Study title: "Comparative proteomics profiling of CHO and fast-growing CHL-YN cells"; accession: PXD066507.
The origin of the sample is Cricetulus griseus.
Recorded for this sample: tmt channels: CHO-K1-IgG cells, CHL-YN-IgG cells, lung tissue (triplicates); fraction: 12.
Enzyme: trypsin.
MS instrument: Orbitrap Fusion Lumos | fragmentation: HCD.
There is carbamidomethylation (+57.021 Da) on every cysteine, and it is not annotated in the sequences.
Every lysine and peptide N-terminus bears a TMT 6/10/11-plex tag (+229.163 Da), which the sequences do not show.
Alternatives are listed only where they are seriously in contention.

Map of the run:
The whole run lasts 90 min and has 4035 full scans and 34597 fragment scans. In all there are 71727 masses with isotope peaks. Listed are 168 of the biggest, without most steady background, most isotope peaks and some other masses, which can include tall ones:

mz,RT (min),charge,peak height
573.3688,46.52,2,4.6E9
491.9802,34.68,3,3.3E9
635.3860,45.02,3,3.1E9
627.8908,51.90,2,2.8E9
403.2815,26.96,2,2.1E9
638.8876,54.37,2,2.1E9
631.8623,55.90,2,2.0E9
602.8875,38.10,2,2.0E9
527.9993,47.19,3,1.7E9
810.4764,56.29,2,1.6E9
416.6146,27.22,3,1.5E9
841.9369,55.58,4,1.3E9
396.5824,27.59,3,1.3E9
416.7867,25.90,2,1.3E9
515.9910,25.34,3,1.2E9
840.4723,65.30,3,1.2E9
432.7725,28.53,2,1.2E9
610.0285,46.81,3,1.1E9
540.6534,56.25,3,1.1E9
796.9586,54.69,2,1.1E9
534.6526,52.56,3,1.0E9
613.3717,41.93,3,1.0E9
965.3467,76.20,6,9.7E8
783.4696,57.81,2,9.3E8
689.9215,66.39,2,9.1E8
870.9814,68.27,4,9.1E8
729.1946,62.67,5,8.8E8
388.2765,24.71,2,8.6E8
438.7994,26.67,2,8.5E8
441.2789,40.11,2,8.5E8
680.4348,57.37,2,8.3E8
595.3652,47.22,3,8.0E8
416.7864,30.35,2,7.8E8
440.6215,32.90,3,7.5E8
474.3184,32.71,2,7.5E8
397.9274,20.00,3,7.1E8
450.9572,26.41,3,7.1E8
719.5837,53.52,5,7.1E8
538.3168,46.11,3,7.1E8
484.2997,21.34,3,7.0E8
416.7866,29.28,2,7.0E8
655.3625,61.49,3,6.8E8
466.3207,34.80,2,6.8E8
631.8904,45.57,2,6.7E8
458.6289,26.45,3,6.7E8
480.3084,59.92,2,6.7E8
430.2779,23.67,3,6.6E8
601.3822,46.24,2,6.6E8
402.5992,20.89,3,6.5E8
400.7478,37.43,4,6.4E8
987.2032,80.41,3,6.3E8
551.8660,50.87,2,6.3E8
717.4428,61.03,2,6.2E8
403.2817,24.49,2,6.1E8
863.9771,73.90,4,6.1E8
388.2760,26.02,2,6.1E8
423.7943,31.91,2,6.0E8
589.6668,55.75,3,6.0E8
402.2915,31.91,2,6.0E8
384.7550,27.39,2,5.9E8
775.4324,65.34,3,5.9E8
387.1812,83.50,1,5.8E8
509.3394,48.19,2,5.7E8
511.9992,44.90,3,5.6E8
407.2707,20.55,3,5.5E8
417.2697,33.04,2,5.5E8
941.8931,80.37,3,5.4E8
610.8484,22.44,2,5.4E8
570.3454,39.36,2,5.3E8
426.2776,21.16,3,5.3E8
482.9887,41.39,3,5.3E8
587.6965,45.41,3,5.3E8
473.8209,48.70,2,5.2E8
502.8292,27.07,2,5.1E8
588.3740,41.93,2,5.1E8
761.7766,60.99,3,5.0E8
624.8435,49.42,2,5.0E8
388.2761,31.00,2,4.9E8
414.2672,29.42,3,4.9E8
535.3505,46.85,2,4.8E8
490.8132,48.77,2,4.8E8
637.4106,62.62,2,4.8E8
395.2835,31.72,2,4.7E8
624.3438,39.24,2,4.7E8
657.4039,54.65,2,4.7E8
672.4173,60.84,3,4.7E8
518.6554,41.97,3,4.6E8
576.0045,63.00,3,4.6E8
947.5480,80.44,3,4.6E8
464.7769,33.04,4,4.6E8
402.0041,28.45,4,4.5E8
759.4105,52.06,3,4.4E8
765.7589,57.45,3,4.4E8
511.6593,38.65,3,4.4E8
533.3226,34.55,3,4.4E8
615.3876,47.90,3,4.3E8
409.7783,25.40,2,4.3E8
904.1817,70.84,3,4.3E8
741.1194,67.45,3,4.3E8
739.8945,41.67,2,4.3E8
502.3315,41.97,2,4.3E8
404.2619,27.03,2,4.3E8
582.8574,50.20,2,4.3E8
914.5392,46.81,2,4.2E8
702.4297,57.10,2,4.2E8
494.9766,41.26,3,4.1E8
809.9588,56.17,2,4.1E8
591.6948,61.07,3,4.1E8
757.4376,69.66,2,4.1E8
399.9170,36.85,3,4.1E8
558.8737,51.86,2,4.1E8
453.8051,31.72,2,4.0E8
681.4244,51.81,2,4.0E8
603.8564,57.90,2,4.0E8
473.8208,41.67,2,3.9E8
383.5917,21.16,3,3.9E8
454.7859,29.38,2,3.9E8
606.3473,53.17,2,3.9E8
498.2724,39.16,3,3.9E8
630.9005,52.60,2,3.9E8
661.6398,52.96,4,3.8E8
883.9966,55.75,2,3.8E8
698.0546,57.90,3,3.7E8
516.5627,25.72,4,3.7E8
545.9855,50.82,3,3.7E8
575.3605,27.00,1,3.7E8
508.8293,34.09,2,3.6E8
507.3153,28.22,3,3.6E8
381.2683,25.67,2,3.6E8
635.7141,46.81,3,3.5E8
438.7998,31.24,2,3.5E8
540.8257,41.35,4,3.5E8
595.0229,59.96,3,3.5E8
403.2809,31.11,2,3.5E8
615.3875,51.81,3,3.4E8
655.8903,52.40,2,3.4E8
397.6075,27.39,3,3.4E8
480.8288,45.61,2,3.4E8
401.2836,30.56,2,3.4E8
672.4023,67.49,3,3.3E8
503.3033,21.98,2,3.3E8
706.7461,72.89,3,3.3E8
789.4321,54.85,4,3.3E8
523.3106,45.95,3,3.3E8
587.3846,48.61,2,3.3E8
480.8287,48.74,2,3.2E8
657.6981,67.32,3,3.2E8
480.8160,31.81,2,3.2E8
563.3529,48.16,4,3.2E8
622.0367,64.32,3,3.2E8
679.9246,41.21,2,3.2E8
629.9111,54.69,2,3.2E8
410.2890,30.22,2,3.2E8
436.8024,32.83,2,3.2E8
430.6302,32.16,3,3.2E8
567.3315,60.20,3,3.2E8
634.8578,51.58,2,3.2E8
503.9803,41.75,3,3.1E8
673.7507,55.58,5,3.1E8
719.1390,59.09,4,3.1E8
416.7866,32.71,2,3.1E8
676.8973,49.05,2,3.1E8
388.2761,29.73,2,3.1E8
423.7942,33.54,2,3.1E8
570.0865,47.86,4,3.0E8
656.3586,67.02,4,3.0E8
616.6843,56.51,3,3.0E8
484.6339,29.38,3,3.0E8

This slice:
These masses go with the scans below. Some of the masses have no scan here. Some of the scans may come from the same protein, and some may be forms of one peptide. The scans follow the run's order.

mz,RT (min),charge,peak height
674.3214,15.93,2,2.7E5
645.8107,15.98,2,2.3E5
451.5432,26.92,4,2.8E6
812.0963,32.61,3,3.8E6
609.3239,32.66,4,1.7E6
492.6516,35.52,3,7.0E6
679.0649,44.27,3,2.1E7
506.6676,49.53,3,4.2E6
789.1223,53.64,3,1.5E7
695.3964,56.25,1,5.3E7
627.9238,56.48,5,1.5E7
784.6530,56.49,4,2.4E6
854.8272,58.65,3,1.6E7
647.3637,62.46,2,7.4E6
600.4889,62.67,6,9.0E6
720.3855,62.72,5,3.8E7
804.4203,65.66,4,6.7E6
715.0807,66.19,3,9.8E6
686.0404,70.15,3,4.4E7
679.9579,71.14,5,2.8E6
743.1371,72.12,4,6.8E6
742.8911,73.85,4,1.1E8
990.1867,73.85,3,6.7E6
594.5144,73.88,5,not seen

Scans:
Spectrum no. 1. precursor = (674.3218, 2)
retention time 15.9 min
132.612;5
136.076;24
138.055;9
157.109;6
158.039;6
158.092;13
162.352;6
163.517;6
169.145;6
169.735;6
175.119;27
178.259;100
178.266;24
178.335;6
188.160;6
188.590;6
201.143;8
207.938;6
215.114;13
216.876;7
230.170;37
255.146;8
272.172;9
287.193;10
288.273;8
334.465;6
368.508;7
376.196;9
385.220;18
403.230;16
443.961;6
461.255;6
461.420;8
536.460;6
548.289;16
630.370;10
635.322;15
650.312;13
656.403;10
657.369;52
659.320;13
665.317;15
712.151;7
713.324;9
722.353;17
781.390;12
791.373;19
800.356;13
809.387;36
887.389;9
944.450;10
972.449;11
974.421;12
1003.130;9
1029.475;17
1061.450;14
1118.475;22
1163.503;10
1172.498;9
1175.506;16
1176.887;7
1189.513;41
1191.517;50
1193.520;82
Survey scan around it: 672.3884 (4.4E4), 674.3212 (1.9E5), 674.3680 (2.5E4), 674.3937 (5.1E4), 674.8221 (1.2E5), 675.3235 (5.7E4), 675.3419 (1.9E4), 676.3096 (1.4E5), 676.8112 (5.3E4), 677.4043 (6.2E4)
Explained peaks: 175.119 y1 +R; 376.196 y4 +GSG; 713.324 y7 +SSY; 800.356 y8 +S; 887.389 y9 +S; 974.421 y10 +S; 1061.450 y11 +S; 287.193 b1 +G; 461.255 b3 +SS; 548.289 b4 +S; 635.322 b5 +S; 722.353 b6 +S; 809.387 b7 +S; 972.449 b8 +Y; 1029.475 b9 +G; 157.109 y1-H2O; 158.092 y1-NH3; 215.114 y2-NH3; 791.373 b7-H2O; 781.390 a7; 944.450 a8; 665.317 p-H2O^2; 136.076 Y immonium; 230.170 tag ion
Proposed peptide: GSSSSSSYGSGR (0.99)
Protein: Heterogeneous nuclear ribonucleoprotein A1 (Hnrnpa1, A0A8C2M0H3)

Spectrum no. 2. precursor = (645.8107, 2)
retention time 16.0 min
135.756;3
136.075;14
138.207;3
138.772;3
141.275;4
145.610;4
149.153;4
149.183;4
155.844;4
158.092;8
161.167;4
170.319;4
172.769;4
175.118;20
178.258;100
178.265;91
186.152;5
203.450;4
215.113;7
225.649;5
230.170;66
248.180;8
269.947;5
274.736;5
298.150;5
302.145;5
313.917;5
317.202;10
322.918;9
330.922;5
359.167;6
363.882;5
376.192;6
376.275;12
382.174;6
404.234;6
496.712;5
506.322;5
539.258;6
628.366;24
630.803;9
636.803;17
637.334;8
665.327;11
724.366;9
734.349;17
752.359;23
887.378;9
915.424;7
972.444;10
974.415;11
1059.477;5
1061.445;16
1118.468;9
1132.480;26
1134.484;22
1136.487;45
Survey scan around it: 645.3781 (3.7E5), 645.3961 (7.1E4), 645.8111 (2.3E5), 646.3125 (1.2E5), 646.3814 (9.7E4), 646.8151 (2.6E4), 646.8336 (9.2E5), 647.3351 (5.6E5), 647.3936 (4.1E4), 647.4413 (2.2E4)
Relative to scan 1, this peptide measures about 57.02 Da lighter. Shared peaks include scan 1's y1, y4, y9 and y10. Shifted by that mass: scan 1's b3 to 404.234 (b2 here), b6 to 665.327 (b5 here), b7 to 752.359 (b6 here), b8 to 915.424 (b7 here), b9 to 972.444 (b8 here).
Explained peaks: 175.118 y1 +R; 376.192 y4 +GSG; 539.258 y5 +Y; 887.378 y9; 974.415 y10 +S; 317.202 b1 +S; 404.234 b2 +S; 665.327 b5 +SSS; 752.359 b6 +S; 915.424 b7 +Y; 972.444 b8 +G; 1059.477 b9 +S; 158.092 y1-NH3; 215.113 y2-NH3; 302.145 y3-NH3; 359.167 y4-NH3; 734.349 b6-H2O; 637.334 a5; 724.366 a6; 636.803 p-H2O^2; 136.075 Y immonium; 230.170 tag ion
Proposed peptide: SSSSSSYGSGR (0.99)
Protein: Heterogeneous nuclear ribonucleoprotein A1 (Hnrnpa1, A0A8C2M0H3)

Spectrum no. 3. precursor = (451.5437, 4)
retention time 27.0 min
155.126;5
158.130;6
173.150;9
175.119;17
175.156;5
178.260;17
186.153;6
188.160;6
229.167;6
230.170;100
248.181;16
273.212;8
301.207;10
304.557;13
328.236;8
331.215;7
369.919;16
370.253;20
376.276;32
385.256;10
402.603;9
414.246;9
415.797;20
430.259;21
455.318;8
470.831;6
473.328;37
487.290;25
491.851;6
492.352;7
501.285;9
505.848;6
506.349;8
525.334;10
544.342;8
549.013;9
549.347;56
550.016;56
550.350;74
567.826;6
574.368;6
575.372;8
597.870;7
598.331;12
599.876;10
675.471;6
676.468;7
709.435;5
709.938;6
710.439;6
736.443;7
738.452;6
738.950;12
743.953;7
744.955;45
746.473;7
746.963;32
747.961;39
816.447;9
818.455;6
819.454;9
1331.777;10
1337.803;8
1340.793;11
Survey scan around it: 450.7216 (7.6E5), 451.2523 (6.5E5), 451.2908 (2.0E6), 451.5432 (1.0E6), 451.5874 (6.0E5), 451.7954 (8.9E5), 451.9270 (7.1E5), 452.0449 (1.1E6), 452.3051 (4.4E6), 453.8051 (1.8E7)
Explained peaks: 376.276 y1 +K; 473.328 y2 +P; 415.797 y3^2 +K; 301.207 b1 +A; 501.285 b3 +AE; 487.290 b5^2 +KD; 455.318 y2-H2O; 273.212 a1; 230.170 tag ion
Proposed peptide: AAEKDKPK (0.90)
Protein: Vacuolar protein sorting-associated protein 13C isoform X1 (Vps13c, A0A9J7JJX5)

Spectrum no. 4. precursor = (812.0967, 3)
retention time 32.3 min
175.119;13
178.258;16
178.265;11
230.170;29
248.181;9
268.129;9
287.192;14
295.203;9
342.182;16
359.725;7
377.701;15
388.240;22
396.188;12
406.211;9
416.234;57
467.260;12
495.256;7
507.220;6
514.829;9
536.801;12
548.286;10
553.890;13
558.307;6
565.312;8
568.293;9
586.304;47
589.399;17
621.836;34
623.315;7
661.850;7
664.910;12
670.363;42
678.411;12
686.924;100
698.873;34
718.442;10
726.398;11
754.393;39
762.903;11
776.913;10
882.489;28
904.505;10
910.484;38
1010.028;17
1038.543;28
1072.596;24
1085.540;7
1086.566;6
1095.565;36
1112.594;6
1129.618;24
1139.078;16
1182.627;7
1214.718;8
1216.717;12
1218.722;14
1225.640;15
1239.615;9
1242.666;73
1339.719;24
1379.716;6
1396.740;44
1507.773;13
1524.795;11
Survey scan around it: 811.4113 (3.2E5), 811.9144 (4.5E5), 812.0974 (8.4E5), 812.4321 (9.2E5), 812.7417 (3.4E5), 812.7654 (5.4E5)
Explained peaks: 175.119 y1 +R; 589.399 y3 +GK; 295.203 y3^2; 718.442 y4 +E; 359.725 y4^2; 904.505 y6 +GE; 1072.596 y8 +PA; 536.801 y8^2; 1129.618 y9 +G; 565.312 y9^2; 1242.666 y10 +P(+15.99); 621.836 y10^2; 1339.719 y11 +P; 670.363 y11^2; 1396.740 y12 +G; 698.873 y12^2; 1524.795 y13 +Q; 762.903 y13^2; 1010.028 y19^2; 287.192 b1 +G; 416.234 b2 +E; 586.304 b4 +P(+15.99)G; 754.393 b6 +PA; 910.484 b8 +GV; 1038.543 b9 +Q; 1095.565 b10 +G; 1112.594 y9-NH3; 1225.640 y10-NH3; 661.850 y11-NH3^2; 1379.716 y12-NH3; 1507.773 y13-NH3; 568.293 b4-H2O; 388.240 a2; 558.307 a4; 726.398 a6; 882.489 a8; 268.129 internal P(+15.99)GP; 396.188 internal QGPP(+15.99); 495.256 internal P(+15.99)GPAGV; 230.170 tag ion
Proposed peptide: GEP(+15.99)GPAGVQGPP(+15.99)GPAGEEGKR (0.75)
Protein: Collagen alpha-1(I) chain (Col1a1, A0A8C2MPT1), if the peptide is right

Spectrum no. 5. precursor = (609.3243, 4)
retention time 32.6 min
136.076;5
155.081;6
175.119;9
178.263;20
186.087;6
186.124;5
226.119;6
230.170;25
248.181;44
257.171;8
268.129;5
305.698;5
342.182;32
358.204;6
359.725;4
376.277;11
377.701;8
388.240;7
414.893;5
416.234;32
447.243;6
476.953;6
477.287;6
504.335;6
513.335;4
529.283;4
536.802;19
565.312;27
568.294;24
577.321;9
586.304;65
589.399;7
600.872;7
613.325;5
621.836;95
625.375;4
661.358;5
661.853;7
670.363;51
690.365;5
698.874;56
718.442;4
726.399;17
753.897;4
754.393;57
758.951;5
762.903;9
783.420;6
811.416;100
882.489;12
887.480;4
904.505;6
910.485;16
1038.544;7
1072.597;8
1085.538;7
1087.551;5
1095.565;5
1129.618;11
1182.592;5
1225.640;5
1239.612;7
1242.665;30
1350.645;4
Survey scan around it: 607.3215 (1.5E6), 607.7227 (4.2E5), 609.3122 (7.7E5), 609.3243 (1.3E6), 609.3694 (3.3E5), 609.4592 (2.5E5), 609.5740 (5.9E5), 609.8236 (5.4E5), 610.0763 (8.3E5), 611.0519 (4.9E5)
Explained peaks: 175.119 y1 +R; 589.399 y3 +GK; 718.442 y4 +E; 359.725 y4^2; 904.505 y6 +GE; 1072.597 y8 +PA; 536.802 y8^2; 358.204 y8^3; 1129.618 y9 +G; 565.312 y9^2; 1242.665 y10 +P(+15.99); 621.836 y10^2; 414.893 y10^3; 670.363 y11^2 +P; 447.243 y11^3; 698.874 y12^2 +G; 762.903 y13^2 +Q; 416.234 b2 +GE; 529.283 b3 +P(+15.99); 586.304 b4 +G; 754.393 b6 +PA; 811.416 b7 +G; 910.485 b8 +V; 1038.544 b9 +Q; 1095.565 b10 +G; 887.480 y6-NH3; 1225.640 y10-NH3; 613.325 y10-NH3^2; 661.358 y11-H2O^2; 661.853 y11-NH3^2; 690.365 y12-NH3^2; 753.897 y13-H2O^2; 568.294 b4-H2O; 388.240 a2; 726.399 a6; 783.420 a7; 882.489 a8; 155.081 internal GP; 186.087 internal QG; 226.119 internal GPA; 268.129 internal P(+15.99)GP; 230.170 tag ion
Proposed peptide: GEP(+15.99)GPAGVQGPP(+15.99)GPAGEEGKR (0.90)
Protein: Collagen alpha-1(I) chain (Col1a1, A0A8C2MPT1)

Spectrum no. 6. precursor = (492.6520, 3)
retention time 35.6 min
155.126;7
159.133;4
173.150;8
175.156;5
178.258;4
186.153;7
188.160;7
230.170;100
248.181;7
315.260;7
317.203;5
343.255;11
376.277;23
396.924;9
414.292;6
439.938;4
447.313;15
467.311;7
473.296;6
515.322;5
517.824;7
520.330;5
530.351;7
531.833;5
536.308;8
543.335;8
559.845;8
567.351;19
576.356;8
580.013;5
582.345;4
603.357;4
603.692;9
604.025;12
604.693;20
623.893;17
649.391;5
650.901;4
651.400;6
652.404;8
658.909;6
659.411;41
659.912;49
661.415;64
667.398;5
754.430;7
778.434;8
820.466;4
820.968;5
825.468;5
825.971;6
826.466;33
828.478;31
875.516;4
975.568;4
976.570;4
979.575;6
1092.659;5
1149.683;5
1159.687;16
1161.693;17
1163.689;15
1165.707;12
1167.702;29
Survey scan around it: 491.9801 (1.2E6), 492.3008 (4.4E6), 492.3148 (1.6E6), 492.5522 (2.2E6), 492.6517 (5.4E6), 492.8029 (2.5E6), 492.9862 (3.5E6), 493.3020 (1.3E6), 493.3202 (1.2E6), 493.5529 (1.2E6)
Explained peaks: 376.277 y1 +K; 447.313 y2 +A; 576.356 y3 +E; 467.311 y4^2 +K; 531.833 y5^2 +E; 567.351 y6^2 +A; 343.255 b1 +L; 414.292 b2 +A; 543.335 b3 +E; 515.322 b5^2 +KE; 315.260 a1; 230.170 tag ion
Proposed peptide: LAEKEAK (0.90)
Protein: Lysine--tRNA ligase (KARS1, P37879)

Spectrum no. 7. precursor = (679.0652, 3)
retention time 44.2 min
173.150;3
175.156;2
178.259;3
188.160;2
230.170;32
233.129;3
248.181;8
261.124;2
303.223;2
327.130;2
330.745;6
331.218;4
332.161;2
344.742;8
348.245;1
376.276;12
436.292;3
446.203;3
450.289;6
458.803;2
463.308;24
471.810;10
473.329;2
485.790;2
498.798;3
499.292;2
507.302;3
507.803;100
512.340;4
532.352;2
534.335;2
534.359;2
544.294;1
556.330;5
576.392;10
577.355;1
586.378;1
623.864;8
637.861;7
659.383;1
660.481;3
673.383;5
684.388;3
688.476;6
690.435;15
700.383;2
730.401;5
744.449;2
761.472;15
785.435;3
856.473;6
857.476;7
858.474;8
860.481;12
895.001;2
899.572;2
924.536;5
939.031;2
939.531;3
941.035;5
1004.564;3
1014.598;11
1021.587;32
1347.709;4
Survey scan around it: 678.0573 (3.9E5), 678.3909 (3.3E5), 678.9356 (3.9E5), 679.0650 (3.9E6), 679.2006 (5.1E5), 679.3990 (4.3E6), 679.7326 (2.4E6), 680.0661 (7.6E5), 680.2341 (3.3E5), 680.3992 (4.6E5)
Explained peaks: 376.276 y1 +K; 463.308 y2 +S; 576.392 y3 +L; 690.435 y4 +N; 761.472 y5 +A; 924.536 y6 +Y; 1021.587 y7 +P; 1347.709 y10 +PND; 331.218 b1 +T; 688.476 b2 +K; 344.742 b2^2; 899.572 b4 +PN; 450.289 b4^2; 1014.598 b5 +D; 507.803 b5^2; 556.330 b6^2 +P; 637.861 b7^2 +Y; 673.383 b8^2 +A; 730.401 b9^2 +N; 744.449 y5-NH3; 1004.564 y7-NH3; 498.798 b5-H2O^2; 499.292 b5-NH3^2; 303.223 a1; 660.481 a2; 233.129 internal PY-CO; 261.124 internal PY; 327.130 internal PND; 332.161 internal PYA; 446.203 internal PYAN; 684.388 internal KPND; 230.170 tag ion
Proposed peptide: TKPNDPYANLSK (0.99)
Protein: ATP-binding cassette sub-family F member 1 (Abcf1, A0A9J7J6T0)

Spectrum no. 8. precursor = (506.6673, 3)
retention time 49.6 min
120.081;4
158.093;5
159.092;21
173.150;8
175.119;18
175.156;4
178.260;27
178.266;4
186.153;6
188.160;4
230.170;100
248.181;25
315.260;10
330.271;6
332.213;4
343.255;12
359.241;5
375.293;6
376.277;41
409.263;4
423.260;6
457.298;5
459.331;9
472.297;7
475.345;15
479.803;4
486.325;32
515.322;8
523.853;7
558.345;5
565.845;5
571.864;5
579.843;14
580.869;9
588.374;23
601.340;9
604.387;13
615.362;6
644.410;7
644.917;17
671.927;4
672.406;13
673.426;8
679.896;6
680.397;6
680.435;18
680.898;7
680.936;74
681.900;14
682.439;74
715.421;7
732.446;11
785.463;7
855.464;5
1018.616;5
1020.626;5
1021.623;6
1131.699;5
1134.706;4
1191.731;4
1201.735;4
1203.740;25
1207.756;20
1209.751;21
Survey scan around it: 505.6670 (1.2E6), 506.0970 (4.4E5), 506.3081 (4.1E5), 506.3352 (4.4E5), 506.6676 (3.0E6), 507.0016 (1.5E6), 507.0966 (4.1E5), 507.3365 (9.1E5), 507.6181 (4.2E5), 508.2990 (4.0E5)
Explained peaks: 376.277 y1 +K; 459.331 y4^2 +ALK; 523.853 y5^2 +E; 588.374 y6^2 +E; 343.255 b1 +I; 472.297 b2 +E; 601.340 b3 +E; 785.463 b5 +AL; 571.864 b6^2 +K; 315.260 a1; 230.170 tag ion
Proposed peptide: IEEALKK (0.70); else LEELKAK (0.15)
More than one sequence is compatible with the scan.
Protein: Vacuolar protein sorting-associated protein 13C isoform X1 (Vps13c, A0A9J7JJX5), if the peptide is right

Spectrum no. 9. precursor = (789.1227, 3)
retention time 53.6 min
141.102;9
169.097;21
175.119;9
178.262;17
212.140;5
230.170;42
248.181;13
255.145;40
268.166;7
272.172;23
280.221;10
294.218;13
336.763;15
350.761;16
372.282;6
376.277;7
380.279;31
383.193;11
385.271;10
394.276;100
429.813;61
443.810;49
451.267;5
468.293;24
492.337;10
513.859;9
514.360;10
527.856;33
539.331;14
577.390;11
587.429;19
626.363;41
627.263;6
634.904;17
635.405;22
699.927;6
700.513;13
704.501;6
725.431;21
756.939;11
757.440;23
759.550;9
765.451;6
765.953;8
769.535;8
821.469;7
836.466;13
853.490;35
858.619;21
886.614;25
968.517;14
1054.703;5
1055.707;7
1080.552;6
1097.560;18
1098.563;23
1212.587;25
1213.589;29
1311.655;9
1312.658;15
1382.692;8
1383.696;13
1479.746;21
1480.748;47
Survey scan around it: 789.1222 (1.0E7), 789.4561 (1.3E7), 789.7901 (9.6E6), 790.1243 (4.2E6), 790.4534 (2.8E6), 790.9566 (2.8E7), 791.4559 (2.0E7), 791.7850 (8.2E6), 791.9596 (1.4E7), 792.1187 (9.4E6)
Explained peaks: 175.119 y1 +R; 272.172 y2 +P; 468.293 y4 +PV; 539.331 y5 +A; 626.363 y6 +S; 725.431 y7 +V; 853.490 y8 +Q; 968.517 y9 +D; 1097.560 y10 +E; 1212.587 y11 +D; 1311.655 y12 +V; 1382.692 y13 +A; 1479.746 y14 +P; 587.429 b1 +K; 294.218 b1^2; 700.513 b2 +L; 350.761 b2^2; 394.276 b3^2 +S; 886.614 b4 +V; 443.810 b4^2; 492.337 b5^2 +P; 1054.703 b6 +A; 527.856 b6^2; 577.390 b7^2 +V; 634.904 b8^2 +D; 756.939 b10^2 +ED; 255.145 y2-NH3; 451.267 y4-NH3; 836.466 y8-NH3; 769.535 b3-H2O; 385.271 b3-H2O^2; 759.550 a3; 858.619 a4; 141.102 internal PA-CO; 169.097 internal PA; 268.166 internal VPA; 383.193 internal PAVD; 627.263 internal PAVDED; 230.170 tag ion; 635.405 b8^2 M+1; 1055.707 b6 M+1; 1098.563 y10 M+1; 1213.589 y11 M+1; 1383.696 y13 M+1
Proposed peptide: KLSVPAVDEDQVSAPVPR (0.99)
Protein: ATP-binding cassette sub-family F member 1 (Abcf1, A0A9J7J6T0)

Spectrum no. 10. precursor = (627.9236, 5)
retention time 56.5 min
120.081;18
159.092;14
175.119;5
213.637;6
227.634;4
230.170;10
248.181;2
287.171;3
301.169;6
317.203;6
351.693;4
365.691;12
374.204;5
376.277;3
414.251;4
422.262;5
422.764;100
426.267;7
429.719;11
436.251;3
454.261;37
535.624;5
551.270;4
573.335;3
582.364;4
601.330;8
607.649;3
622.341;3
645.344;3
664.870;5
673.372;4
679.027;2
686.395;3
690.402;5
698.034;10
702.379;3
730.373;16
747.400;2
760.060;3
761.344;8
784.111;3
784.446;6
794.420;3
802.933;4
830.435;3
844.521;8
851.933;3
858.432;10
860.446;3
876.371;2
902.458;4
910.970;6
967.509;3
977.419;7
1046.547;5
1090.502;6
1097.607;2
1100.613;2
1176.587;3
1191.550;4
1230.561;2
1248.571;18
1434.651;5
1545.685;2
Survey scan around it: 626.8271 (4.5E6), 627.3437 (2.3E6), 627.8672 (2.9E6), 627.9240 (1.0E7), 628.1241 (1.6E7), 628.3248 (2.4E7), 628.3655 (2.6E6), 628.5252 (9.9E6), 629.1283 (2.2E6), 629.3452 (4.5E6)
Explained peaks: 175.119 y1 +R; 844.521 y5; 422.764 y5^2; 802.933 y11^2; 535.624 y11^3; 860.446 y12^2 +D; 910.970 y13^2 +T; 607.649 y13^3; 967.509 y14^2 +L; 645.344 y14^3; 679.027 y15^3 +T; 1046.547 y16^2 +G; 698.034 y16^3; 760.060 y17^3 +W; 317.203 b1 +S; 454.261 b2 +H; 227.634 b2^2; 601.330 b3 +F; 301.169 b3^2; 730.373 b4 +E; 365.691 b4^2; 858.432 b5 +Q; 429.719 b5^2; 551.270 b7^2 +WG; 414.251 y5-NH3^2; 664.870 y9-NH3^2; 794.420 y11-NH3^2; 851.933 y12-NH3^2; 902.458 y13-NH3^2; 436.251 b2-H2O; 426.267 a2; 573.335 a3; 702.379 a4; 830.435 a5; 120.081 F immonium; 159.092 W immonium; 230.170 tag ion
Proposed peptide: SHFEQWGTLTDCVVMRDPNTKR (0.99)
Protein: Heterogeneous nuclear ribonucleoprotein A1 (Hnrnpa1, A0A8C2M0H3)

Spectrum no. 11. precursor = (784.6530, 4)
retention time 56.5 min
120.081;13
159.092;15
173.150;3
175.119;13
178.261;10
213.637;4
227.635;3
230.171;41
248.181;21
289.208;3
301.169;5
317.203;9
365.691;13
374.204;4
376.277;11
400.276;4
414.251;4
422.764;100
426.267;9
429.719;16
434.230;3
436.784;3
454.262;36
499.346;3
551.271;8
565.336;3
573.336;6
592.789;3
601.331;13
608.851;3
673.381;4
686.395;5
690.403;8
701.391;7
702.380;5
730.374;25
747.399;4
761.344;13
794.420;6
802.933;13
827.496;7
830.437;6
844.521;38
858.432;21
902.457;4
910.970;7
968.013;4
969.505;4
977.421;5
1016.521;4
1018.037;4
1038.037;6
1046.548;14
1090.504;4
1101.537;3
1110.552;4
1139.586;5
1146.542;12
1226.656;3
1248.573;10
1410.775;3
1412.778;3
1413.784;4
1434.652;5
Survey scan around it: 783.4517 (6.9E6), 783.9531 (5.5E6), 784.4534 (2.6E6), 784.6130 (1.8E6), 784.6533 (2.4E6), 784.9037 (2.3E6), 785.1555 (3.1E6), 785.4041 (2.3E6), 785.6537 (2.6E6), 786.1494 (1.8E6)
The same neutral mass as scan 10, at another charge and at about the same time. Shared peaks include scan 10's b5^2, b7^2, y1, y5, y5^2, y11^2, y13^2 and y16^2.
Explained peaks: 175.119 y1 +R; 844.521 y5; 422.764 y5^2; 673.381 y9^2; 802.933 y11^2 +CV; 910.970 y13^2 +TD; 1018.037 y15^2 +TL; 1046.548 y16^2 +G; 1139.586 y17^2 +W; 317.203 b1 +S; 454.262 b2 +H; 227.635 b2^2; 601.331 b3 +F; 301.169 b3^2; 730.374 b4 +E; 365.691 b4^2; 858.432 b5 +Q; 429.719 b5^2; 1101.537 b7 +WG; 551.271 b7^2; 1146.542 b17^2; 827.496 y5-NH3; 414.251 y5-NH3^2; 794.420 y11-NH3^2; 902.457 y13-NH3^2; 1038.037 y16-NH3^2; 592.789 b8-H2O^2; 289.208 a1; 426.267 a2; 573.336 a3; 702.380 a4; 830.437 a5; 120.081 F immonium; 159.092 W immonium; 230.171 tag ion
Proposed peptide: SHFEQWGTLTDCVVMRDPNTKR (0.99)
Protein: Heterogeneous nuclear ribonucleoprotein A1 (Hnrnpa1, A0A8C2M0H3)

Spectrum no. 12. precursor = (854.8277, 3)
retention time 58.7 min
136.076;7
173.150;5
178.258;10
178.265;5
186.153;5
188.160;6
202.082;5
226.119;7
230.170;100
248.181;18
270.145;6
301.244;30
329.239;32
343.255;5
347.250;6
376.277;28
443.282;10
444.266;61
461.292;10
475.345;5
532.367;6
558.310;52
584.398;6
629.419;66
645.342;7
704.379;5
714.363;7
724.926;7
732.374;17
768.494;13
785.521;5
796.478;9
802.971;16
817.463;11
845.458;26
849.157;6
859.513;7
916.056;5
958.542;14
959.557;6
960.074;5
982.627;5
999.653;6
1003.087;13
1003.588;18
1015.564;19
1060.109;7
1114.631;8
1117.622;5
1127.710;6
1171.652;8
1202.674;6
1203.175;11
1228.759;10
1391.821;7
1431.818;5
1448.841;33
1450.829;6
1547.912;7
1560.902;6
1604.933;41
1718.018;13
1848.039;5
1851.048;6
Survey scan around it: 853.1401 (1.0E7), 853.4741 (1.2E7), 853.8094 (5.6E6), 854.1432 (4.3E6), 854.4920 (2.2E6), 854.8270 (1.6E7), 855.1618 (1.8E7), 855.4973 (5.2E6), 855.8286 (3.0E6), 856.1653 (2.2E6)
Explained peaks: 376.277 y1 +K; 475.345 y2 +V; 532.367 y3 +G; 629.419 y4 +P; 785.521 y5 +R; 999.653 y7 +TL; 1127.710 y8 +Q; 1228.759 y9 +T; 1391.821 y10 +Y; 1448.841 y11 +G; 724.926 y11^2; 1547.912 y12 +V; 1604.933 y13 +G; 802.971 y13^2; 1718.018 y14 +I; 859.513 y14^2; 916.056 y15^2 +L; 1003.087 y17^2 +SS; 1060.109 y18^2 +N; 1117.622 y19^2 +N(+0.98); 329.239 b1 +V; 444.266 b2 +N(+0.98); 558.310 b3 +N; 645.342 b4 +S; 732.374 b5 +S; 845.458 b6 +L; 958.542 b7 +I; 1015.564 b8 +G; 1114.631 b9 +V; 1171.652 b10 +G; 768.494 y5-NH3; 982.627 y7-NH3; 1431.818 y11-NH3; 714.363 b5-H2O; 301.244 a1; 704.379 a5; 817.463 a6; 849.157 p-NH3^3; 202.082 internal NS; 136.076 Y immonium; 230.170 tag ion; 1003.588 y17^2 M+1
Proposed peptide: VN(+0.98)NSSLIGVGYTQTLRPGVK (0.60); else VNN(+0.98)SSLIGVGYTQTLRPGVK (0.35)
The doubt is over which residue is modified.
Protein: Non-selective voltage-gated ion channel VDAC2 (Vdac2, G3GWR2)

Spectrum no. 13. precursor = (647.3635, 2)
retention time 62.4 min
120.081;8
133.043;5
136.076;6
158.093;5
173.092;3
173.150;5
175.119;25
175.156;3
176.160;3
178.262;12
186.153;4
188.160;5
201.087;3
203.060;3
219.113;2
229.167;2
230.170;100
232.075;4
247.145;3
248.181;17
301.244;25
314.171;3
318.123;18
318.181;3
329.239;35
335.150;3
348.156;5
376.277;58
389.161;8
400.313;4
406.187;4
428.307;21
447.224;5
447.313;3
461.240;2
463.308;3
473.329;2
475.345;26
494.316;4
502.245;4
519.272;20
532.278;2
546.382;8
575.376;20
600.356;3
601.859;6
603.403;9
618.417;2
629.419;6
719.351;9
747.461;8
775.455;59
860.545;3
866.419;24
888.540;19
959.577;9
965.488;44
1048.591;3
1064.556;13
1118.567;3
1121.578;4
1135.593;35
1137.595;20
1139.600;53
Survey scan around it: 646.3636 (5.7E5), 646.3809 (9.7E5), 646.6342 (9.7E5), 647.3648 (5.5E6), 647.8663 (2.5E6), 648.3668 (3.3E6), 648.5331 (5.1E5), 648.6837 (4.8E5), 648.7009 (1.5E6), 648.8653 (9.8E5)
Explained peaks: 175.119 y1 +R; 335.150 y2 +C; 406.187 y3 +A; 519.272 y4 +L; 719.351 y6 +AE; 866.419 y7 +F; 965.488 y8 +V; 329.239 b1 +V; 428.307 b2 +V; 575.376 b3 +F; 775.455 b5 +AE; 888.540 b6 +L; 959.577 b7 +A; 158.093 y1-NH3; 318.123 y2-NH3; 389.161 y3-NH3; 502.245 y4-NH3; 301.244 a1; 400.313 a2; 747.461 a5; 860.545 a6; 173.092 internal AE-CO; 201.087 internal AE; 219.113 internal FA; 232.075 internal AC; 247.145 internal VF; 314.171 internal AEL; 318.181 internal VFA; 348.156 internal FAE; 447.224 internal VFAE; 461.240 internal FAEL; 120.081 F immonium; 133.043 C(cam) immonium; 230.170 tag ion
Proposed peptide: VVFAELACR (0.99)
Protein: ATP-binding cassette sub-family F member 1 (Abcf1, A0A9J7J6T0)

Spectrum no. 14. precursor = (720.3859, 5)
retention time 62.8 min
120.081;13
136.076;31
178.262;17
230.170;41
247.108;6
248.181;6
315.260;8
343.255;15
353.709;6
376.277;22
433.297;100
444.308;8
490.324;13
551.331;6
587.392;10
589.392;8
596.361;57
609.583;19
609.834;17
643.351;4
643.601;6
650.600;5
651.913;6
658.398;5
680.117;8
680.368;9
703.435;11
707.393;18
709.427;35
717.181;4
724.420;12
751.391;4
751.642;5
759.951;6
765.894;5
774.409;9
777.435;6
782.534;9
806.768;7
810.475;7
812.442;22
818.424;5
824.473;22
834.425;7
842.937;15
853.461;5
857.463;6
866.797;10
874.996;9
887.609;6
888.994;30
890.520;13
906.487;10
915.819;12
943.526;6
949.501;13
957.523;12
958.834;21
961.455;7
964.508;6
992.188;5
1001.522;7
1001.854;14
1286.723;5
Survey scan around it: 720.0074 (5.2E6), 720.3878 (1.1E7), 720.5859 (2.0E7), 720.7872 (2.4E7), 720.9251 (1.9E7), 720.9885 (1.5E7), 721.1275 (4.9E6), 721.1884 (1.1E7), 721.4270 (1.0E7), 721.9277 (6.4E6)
Explained peaks: 376.277 y1 +K; 433.297 y2 +G; 596.361 y3 +Y; 724.420 y4 +Q; 853.461 y5 +E; 774.409 y10^2; 842.937 y11^2 +H; 343.255 b1 +I; 490.324 b2 +F; 589.392 b3 +V; 703.435 b5 +GG; 587.392 b7^2 +IK; 651.913 b8^2 +E; 709.427 b9^2 +D; 759.951 b10^2 +T; 824.473 b11^2 +E; 888.994 b12^2 +E; 957.523 b13^2 +H; 812.442 b17^3; 866.797 b18^3 +Y; 915.819 b19^3 +F; 958.834 b20^3 +E; 1001.522 b21^3 +Q; 707.393 y4-NH3; 765.894 y10-NH3^2; 834.425 y11-NH3^2; 315.260 a1; 120.081 F immonium; 136.076 Y immonium; 230.170 tag ion; 1001.854 b21^3 M+1
Proposed peptide: IFVGGIKEDTEEHHLRDYFEQYGK (0.99)
Protein: Heterogeneous nuclear ribonucleoprotein A1 (Hnrnpa1, A0A8C2M0H3)

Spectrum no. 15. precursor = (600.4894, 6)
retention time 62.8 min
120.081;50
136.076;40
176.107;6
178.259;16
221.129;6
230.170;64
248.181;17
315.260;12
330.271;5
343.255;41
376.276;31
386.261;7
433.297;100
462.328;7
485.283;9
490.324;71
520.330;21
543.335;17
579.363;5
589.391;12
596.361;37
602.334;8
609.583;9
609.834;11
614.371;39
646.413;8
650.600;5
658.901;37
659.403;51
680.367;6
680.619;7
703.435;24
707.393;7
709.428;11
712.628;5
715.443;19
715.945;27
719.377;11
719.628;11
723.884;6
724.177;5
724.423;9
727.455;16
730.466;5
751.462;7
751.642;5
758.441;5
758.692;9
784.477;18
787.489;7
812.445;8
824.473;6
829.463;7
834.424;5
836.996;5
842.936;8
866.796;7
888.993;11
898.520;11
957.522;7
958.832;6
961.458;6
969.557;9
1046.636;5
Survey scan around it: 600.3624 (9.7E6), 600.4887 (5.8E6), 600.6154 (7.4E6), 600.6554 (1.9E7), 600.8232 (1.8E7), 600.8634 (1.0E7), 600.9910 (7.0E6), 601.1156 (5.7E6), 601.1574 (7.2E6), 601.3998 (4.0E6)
The same neutral mass as scan 14, at another charge and at about the same time. The peaks in common include that scan's b17^3, b18^3, b20^3, y1, y2, y3, y4 and y11^2.
Explained peaks: 376.276 y1 +K; 433.297 y2 +G; 596.361 y3 +Y; 724.423 y4 +Q; 842.936 y11^2; 343.255 b1 +I; 490.324 b2 +F; 589.391 b3 +V; 646.413 b4 +G; 703.435 b5 +G; 709.428 b9^2; 824.473 b11^2 +TE; 888.993 b12^2 +E; 957.522 b13^2 +H; 812.445 b17^3; 866.796 b18^3 +Y; 958.832 b20^3 +FE; 707.393 y4-NH3; 834.424 y11-NH3^2; 315.260 a1; 462.328 a2; 602.334 internal KED; 120.081 F immonium; 136.076 Y immonium; 230.170 tag ion
Proposed peptide: IFVGGIKEDTEEHHLRDYFEQYGK (0.99)
Protein: Heterogeneous nuclear ribonucleoprotein A1 (Hnrnpa1, A0A8C2M0H3)

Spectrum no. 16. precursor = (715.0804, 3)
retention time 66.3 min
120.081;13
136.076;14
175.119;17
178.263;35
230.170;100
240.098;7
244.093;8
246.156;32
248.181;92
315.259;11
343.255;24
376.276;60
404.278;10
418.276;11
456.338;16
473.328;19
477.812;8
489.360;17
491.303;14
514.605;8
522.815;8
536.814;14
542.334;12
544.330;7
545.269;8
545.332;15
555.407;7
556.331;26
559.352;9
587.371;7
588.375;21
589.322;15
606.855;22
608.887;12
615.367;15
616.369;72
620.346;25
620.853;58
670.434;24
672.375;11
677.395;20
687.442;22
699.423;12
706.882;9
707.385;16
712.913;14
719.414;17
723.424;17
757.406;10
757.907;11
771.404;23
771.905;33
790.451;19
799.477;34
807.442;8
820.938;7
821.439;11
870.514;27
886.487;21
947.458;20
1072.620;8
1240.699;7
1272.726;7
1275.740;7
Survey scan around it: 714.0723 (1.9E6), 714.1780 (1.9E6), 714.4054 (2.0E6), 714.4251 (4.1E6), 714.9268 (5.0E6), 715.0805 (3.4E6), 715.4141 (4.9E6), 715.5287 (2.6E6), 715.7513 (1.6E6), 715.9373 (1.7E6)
Explained peaks: 376.276 y1 +K; 491.303 y2 +D; 246.156 y2^2; 620.346 y3 +E; 719.414 y4 +V; 790.451 y5 +A; 418.276 b3^2 +KTF; 556.331 b5^2 +FE; 1240.699 b6 +E; 620.853 b6^2; 677.395 b7^2 +L; 712.913 b8^2 +A; 120.081 F immonium; 230.170 tag ion
Proposed peptide: KTFFEELAVEDK (0.99)
Protein: ATP-binding cassette sub-family F member 1 (Abcf1, A0A9J7J6T0)

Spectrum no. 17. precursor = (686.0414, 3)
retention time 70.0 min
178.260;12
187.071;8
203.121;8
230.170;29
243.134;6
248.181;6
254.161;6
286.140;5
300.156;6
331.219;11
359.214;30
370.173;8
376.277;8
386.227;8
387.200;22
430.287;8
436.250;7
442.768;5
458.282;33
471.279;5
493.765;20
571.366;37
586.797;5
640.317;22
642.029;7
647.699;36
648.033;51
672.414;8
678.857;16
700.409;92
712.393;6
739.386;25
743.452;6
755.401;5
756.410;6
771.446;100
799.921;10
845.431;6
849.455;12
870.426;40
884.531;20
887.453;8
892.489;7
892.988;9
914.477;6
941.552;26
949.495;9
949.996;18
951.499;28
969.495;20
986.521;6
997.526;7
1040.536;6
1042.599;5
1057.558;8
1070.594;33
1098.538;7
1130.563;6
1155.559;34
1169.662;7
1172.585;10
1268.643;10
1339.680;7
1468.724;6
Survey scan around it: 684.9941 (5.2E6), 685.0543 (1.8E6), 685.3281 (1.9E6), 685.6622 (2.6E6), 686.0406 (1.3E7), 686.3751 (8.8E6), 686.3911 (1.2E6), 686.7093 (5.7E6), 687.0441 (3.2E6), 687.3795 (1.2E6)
Explained peaks: 387.200 y3 +PRD; 756.410 y6 +VNR; 887.453 y7 +M; 986.521 y8 +V; 493.765 y8^2; 1172.585 y10 +GE; 586.797 y10^2; 678.857 y12^2 +AL; 799.921 y14^2 +LE; 849.455 y15^2 +V; 359.214 b1 +E; 458.282 b2 +V; 571.366 b3 +L; 700.409 b4 +E; 771.446 b5 +A; 884.531 b6 +L; 941.552 b7 +G; 1070.594 b8 +E; 1169.662 b9 +V; 370.173 y3-NH3; 640.317 y5-NH3; 739.386 y6-NH3; 870.426 y7-NH3; 969.495 y8-NH3; 1098.538 y9-NH3; 1155.559 y10-NH3; 1268.643 y11-NH3; 1339.680 y12-NH3; 1468.724 y13-NH3; 331.219 a1; 430.287 a2; 672.414 a4; 743.452 a5; 1042.599 a8; 187.071 internal GE; 243.134 internal LE; 254.161 internal RP; 286.140 internal GEV; 300.156 internal LGE; 230.170 tag ion
Proposed peptide: EVLEALGEVMVNRPRD (0.99)
Protein: ATP-binding cassette sub-family F member 1 (Abcf1, A0A9J7J6T0)

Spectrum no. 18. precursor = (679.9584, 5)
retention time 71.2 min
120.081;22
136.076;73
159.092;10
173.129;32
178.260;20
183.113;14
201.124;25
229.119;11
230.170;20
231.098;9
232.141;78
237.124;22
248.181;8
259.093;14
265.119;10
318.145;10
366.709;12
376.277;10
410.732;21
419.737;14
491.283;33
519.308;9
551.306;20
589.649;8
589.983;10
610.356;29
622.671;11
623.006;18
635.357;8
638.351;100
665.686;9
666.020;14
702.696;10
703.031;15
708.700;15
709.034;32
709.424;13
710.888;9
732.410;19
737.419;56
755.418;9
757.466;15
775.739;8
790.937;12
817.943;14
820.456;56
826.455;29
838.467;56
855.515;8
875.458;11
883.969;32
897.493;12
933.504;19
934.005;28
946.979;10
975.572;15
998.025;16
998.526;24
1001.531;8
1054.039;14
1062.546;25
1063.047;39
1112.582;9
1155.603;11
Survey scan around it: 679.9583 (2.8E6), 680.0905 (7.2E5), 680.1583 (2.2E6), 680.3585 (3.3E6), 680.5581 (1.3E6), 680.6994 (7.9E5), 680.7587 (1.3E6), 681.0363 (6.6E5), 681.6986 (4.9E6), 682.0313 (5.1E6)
Explained peaks: 232.141 y2 +GR; 519.308 y7^2; 755.418 y11^2; 790.937 y12^2 +A; 826.455 y13^2 +A; 551.306 y13^3; 883.969 y14^2 +D; 589.649 y14^3; 933.504 y15^2 +V; 622.671 y15^3; 998.025 y16^2 +E; 665.686 y16^3; 1062.546 y17^2 +E; 708.700 y17^3; 491.283 b3 +GFG; 638.351 b4 +F; 737.419 b5 +V; 838.467 b6 +T; 1001.531 b7 +Y; 817.943 y13-NH3^2; 875.458 y14-NH3^2; 1054.039 y17-NH3^2; 820.456 b6-H2O; 1155.603 b9-H2O; 610.356 a4; 709.424 a5; 173.129 internal VT-CO; 183.113 internal VT-H2O; 201.124 internal VT; 229.119 internal VE; 231.098 internal EE-CO; 237.124 internal TY-CO; 259.093 internal EE; 265.119 internal TY; 120.081 F immonium; 136.076 Y immonium; 230.170 tag ion; 589.983 y14^3 M+1; 623.006 y15^3 M+1; 666.020 y16^3 M+1; 709.034 y17^3 M+1; 934.005 y15^2 M+1; 998.526 y16^2 M+1; 1063.047 y17^2 M+1
Proposed peptide: GFGFVTYATVEEVDAAMNARPHKVDGR (0.99)
Protein: Heterogeneous nuclear ribonucleoprotein A1 (Hnrnpa1, A0A8C2M0H3)

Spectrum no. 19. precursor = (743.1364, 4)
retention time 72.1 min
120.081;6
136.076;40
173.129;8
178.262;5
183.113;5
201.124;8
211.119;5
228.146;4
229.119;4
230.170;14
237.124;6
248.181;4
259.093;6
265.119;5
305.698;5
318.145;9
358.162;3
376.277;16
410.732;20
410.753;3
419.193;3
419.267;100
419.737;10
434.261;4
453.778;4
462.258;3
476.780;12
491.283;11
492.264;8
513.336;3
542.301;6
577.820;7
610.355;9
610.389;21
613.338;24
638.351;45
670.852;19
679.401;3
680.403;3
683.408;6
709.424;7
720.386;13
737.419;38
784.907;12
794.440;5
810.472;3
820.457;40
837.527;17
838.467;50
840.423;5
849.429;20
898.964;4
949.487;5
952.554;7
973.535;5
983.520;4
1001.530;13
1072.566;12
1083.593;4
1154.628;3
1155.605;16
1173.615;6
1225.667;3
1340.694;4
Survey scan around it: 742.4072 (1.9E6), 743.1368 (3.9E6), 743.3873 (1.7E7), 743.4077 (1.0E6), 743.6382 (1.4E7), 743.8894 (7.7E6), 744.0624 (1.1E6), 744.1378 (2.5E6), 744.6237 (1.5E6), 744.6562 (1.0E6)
Against scan 18, the neutral mass is about 426.24 Da lighter. Recurring here: that scan's b3, b4, b5, b6 and b7. Moved by the same mass, divided by the ion's charge: scan 18's y11^2 to 542.301 (y7^2 here), y12^2 to 577.820 (y8^2 here), y13^2 to 613.338 (y9^2 here), y14^2 to 670.852 (y10^2 here), y15^2 to 720.386 (y11^2 here).
Explained peaks: 376.277 y1 +K; 513.336 y2 +H; 610.389 y3 +P; 305.698 y3^2; 837.527 y5 +AR; 419.267 y5^2; 952.554 y6 +N(+0.98); 476.780 y6^2; 1083.593 y7 +M; 542.301 y7^2; 1154.628 y8 +A; 577.820 y8^2; 1225.667 y9 +A; 613.338 y9^2; 1340.694 y10 +D; 670.852 y10^2; 720.386 y11^2 +V; 784.907 y12^2 +E; 849.429 y13^2 +E; 898.964 y14^2 +V; 949.487 y15^2 +T; 434.261 b2 +GF; 491.283 b3 +G; 638.351 b4 +F; 737.419 b5 +V; 838.467 b6 +T; 1001.530 b7 +Y; 1072.566 b8 +A; 1173.615 b9 +T; 410.753 y5-NH3^2; 840.423 y13-H2O^2; 820.457 b6-H2O; 983.520 b7-H2O; 1155.605 b9-H2O; 610.355 a4; 709.424 a5; 810.472 a6; 973.535 a7; 173.129 internal VT-CO; 183.113 internal VT-H2O; 201.124 internal VT; 228.146 internal AR; 229.119 internal VE; 237.124 internal TY-CO; 259.093 internal EE; 265.119 internal TY; 358.162 internal VEE; 462.258 internal ARPH; 120.081 F immonium; 136.076 Y immonium; 230.170 tag ion
Proposed peptide: GFGFVTYATVEEVDAAMN(+0.98)ARPHK (0.99)
Protein: Heterogeneous nuclear ribonucleoprotein A1 (Hnrnpa1, A0A8C2M0H3)

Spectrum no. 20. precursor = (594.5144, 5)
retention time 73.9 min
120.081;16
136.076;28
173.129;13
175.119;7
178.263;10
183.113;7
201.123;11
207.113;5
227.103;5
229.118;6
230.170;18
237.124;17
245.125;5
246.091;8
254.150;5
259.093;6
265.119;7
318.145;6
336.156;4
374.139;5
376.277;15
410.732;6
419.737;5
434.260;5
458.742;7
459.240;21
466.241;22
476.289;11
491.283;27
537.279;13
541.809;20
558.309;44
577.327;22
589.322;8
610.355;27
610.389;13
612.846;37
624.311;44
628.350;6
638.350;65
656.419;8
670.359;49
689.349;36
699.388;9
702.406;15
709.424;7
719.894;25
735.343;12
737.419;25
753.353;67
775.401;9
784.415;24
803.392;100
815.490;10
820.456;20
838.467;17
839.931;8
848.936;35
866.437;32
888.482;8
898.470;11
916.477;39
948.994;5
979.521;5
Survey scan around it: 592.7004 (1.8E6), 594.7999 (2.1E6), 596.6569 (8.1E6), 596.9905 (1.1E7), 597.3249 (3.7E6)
Relative to scan 19, the neutral mass is about 0.98 Da lighter. The peaks in common include scan 19's b2, b3, b4, b5, b6, y1 and y3. Moved by the same mass, divided by the ion's charge: that scan's y6^2 to 476.289, y7^2 to 541.809, y8^2 to 577.327, y9^2 to 612.846, y10^2 to 670.359.
Explained peaks: 376.277 y1 +K; 610.389 y3 +PH; 476.289 y6^2 +NAR; 541.809 y7^2 +M; 577.327 y8^2 +A; 612.846 y9^2 +A; 670.359 y10^2 +D; 719.894 y11^2 +V; 784.415 y12^2 +E; 848.936 y13^2 +E; 898.470 y14^2 +V; 948.994 y15^2 +T; 434.260 b2 +GF; 491.283 b3 +G; 638.350 b4 +F; 737.419 b5 +V; 838.467 b6 +T; 839.931 y13-H2O^2; 820.456 b6-H2O; 610.355 a4; 709.424 a5; 173.129 internal VT-CO; 183.113 internal VT-H2O; 201.123 internal VT; 229.118 internal VE; 237.124 internal TY-CO; 246.091 internal MN; 259.093 internal EE; 265.119 internal TY; 318.145 internal TYA-H2O; 336.156 internal TYA; 120.081 F immonium; 136.076 Y immonium; 230.170 tag ion
Proposed peptide: GFGFVTYATVEEVDAAMNARPHK (0.99)
Protein: Heterogeneous nuclear ribonucleoprotein A1 (Hnrnpa1, A0A8C2M0H3)
Probable co-eluting peptide: NDVMNLLESAGFSR, charge 3, m/z 594.64; its peaks: 175.119 y1; 459.240 b2; 466.241 y4; 537.279 y5; 558.309 b3; 624.311 y6; 689.349 b4; 753.353 y7; 803.392 b5; 866.437 y8; 916.477 b6; 979.521 y9

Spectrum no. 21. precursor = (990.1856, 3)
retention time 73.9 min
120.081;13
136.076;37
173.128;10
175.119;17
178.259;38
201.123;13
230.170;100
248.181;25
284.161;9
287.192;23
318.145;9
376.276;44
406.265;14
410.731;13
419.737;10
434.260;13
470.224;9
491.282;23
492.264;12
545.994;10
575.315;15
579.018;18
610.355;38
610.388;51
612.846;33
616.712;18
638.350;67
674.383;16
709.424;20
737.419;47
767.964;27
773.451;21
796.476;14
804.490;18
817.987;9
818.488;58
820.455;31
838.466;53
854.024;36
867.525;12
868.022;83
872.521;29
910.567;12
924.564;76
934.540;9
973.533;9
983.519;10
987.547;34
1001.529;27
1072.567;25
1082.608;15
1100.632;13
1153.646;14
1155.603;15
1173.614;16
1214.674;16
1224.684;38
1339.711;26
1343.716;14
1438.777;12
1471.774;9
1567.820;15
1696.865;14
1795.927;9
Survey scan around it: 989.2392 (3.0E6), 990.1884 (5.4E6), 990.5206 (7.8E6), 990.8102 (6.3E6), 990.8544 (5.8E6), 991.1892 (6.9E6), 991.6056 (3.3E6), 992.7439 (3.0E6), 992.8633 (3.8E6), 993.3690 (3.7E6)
Same neutral mass as scan 20, in a different charge state and at about the same time. The peaks in common include scan 20's b2, b3, b4, b5, b6, y1, y3 and y9^2.
Explained peaks: 376.276 y1 +K; 610.388 y3 +PH; 1082.608 y7; 1153.646 y8 +A; 1224.684 y9 +A; 612.846 y9^2; 1339.711 y10 +D; 1438.777 y11 +V; 1567.820 y12 +E; 1696.865 y13 +E; 1795.927 y14 +V; 287.192 b1 +G; 434.260 b2 +F; 491.282 b3 +G; 638.350 b4 +F; 737.419 b5 +V; 838.466 b6 +T; 1001.529 b7 +Y; 1072.567 b8 +A; 1173.614 b9 +T; 934.540 y6-NH3; 820.455 b6-H2O; 983.519 b7-H2O; 1155.603 b9-H2O; 406.265 a2; 610.355 a4; 709.424 a5; 973.533 a7; 173.128 internal VT-CO; 201.123 internal VT; 120.081 F immonium; 136.076 Y immonium; 230.170 tag ion
Proposed peptide: GFGFVTYATVEEVDAAMNARPHK (0.99)
Protein: Heterogeneous nuclear ribonucleoprotein A1 (Hnrnpa1, A0A8C2M0H3)

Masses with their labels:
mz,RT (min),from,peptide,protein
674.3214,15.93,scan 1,GSSSSSSYGSGR,Hnrnpa1
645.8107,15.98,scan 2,SSSSSSYGSGR,Hnrnpa1
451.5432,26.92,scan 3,AAEKDKPK,Vps13c
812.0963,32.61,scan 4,GEP(+15.99)GPAGVQGPP(+15.99)GPAGEEGKR (uncertain),"Col1a1, if the peptide is right"
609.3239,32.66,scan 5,GEP(+15.99)GPAGVQGPP(+15.99)GPAGEEGKR,Col1a1
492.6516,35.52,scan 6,LAEKEAK,KARS1
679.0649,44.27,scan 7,TKPNDPYANLSK,Abcf1
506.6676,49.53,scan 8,IEEALKK (uncertain),"Vps13c, if the peptide is right"
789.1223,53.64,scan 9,KLSVPAVDEDQVSAPVPR,Abcf1
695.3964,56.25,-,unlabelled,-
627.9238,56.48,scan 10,SHFEQWGTLTDCVVMRDPNTKR,Hnrnpa1
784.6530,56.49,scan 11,SHFEQWGTLTDCVVMRDPNTKR,Hnrnpa1
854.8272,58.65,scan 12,VN(+0.98)NSSLIGVGYTQTLRPGVK (site uncertain),Vdac2
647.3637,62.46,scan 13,VVFAELACR,Abcf1
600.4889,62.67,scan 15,IFVGGIKEDTEEHHLRDYFEQYGK,Hnrnpa1
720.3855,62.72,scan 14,IFVGGIKEDTEEHHLRDYFEQYGK,Hnrnpa1
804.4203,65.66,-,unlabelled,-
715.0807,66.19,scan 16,KTFFEELAVEDK,Abcf1
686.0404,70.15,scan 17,EVLEALGEVMVNRPRD,Abcf1
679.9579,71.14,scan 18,GFGFVTYATVEEVDAAMNARPHKVDGR,Hnrnpa1
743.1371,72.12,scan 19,GFGFVTYATVEEVDAAMN(+0.98)ARPHK,Hnrnpa1
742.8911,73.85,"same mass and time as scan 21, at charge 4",GFGFVTYATVEEVDAAMNARPHK,Hnrnpa1
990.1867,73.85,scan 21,GFGFVTYATVEEVDAAMNARPHK,Hnrnpa1
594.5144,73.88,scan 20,GFGFVTYATVEEVDAAMNARPHK,Hnrnpa1

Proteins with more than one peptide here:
- Scans 1, 2, 10, 11, 14, 15, 18, 19, 20 and 21: 6 peptides of Heterogeneous nuclear ribonucleoprotein A1 (Hnrnpa1, A0A8C2M0H3). These scans cover residues 32-53, 56-82, 107-130 and 360-371 of its 373 residues.
- Scans 7, 9, 13, 16 and 17: 5 peptides of ATP-binding cassette sub-family F member 1 (Abcf1, A0A9J7J6T0). These scans cover residues 39-50, 104-121, 242-253, 749-757 and 828-843 of its 843 residues.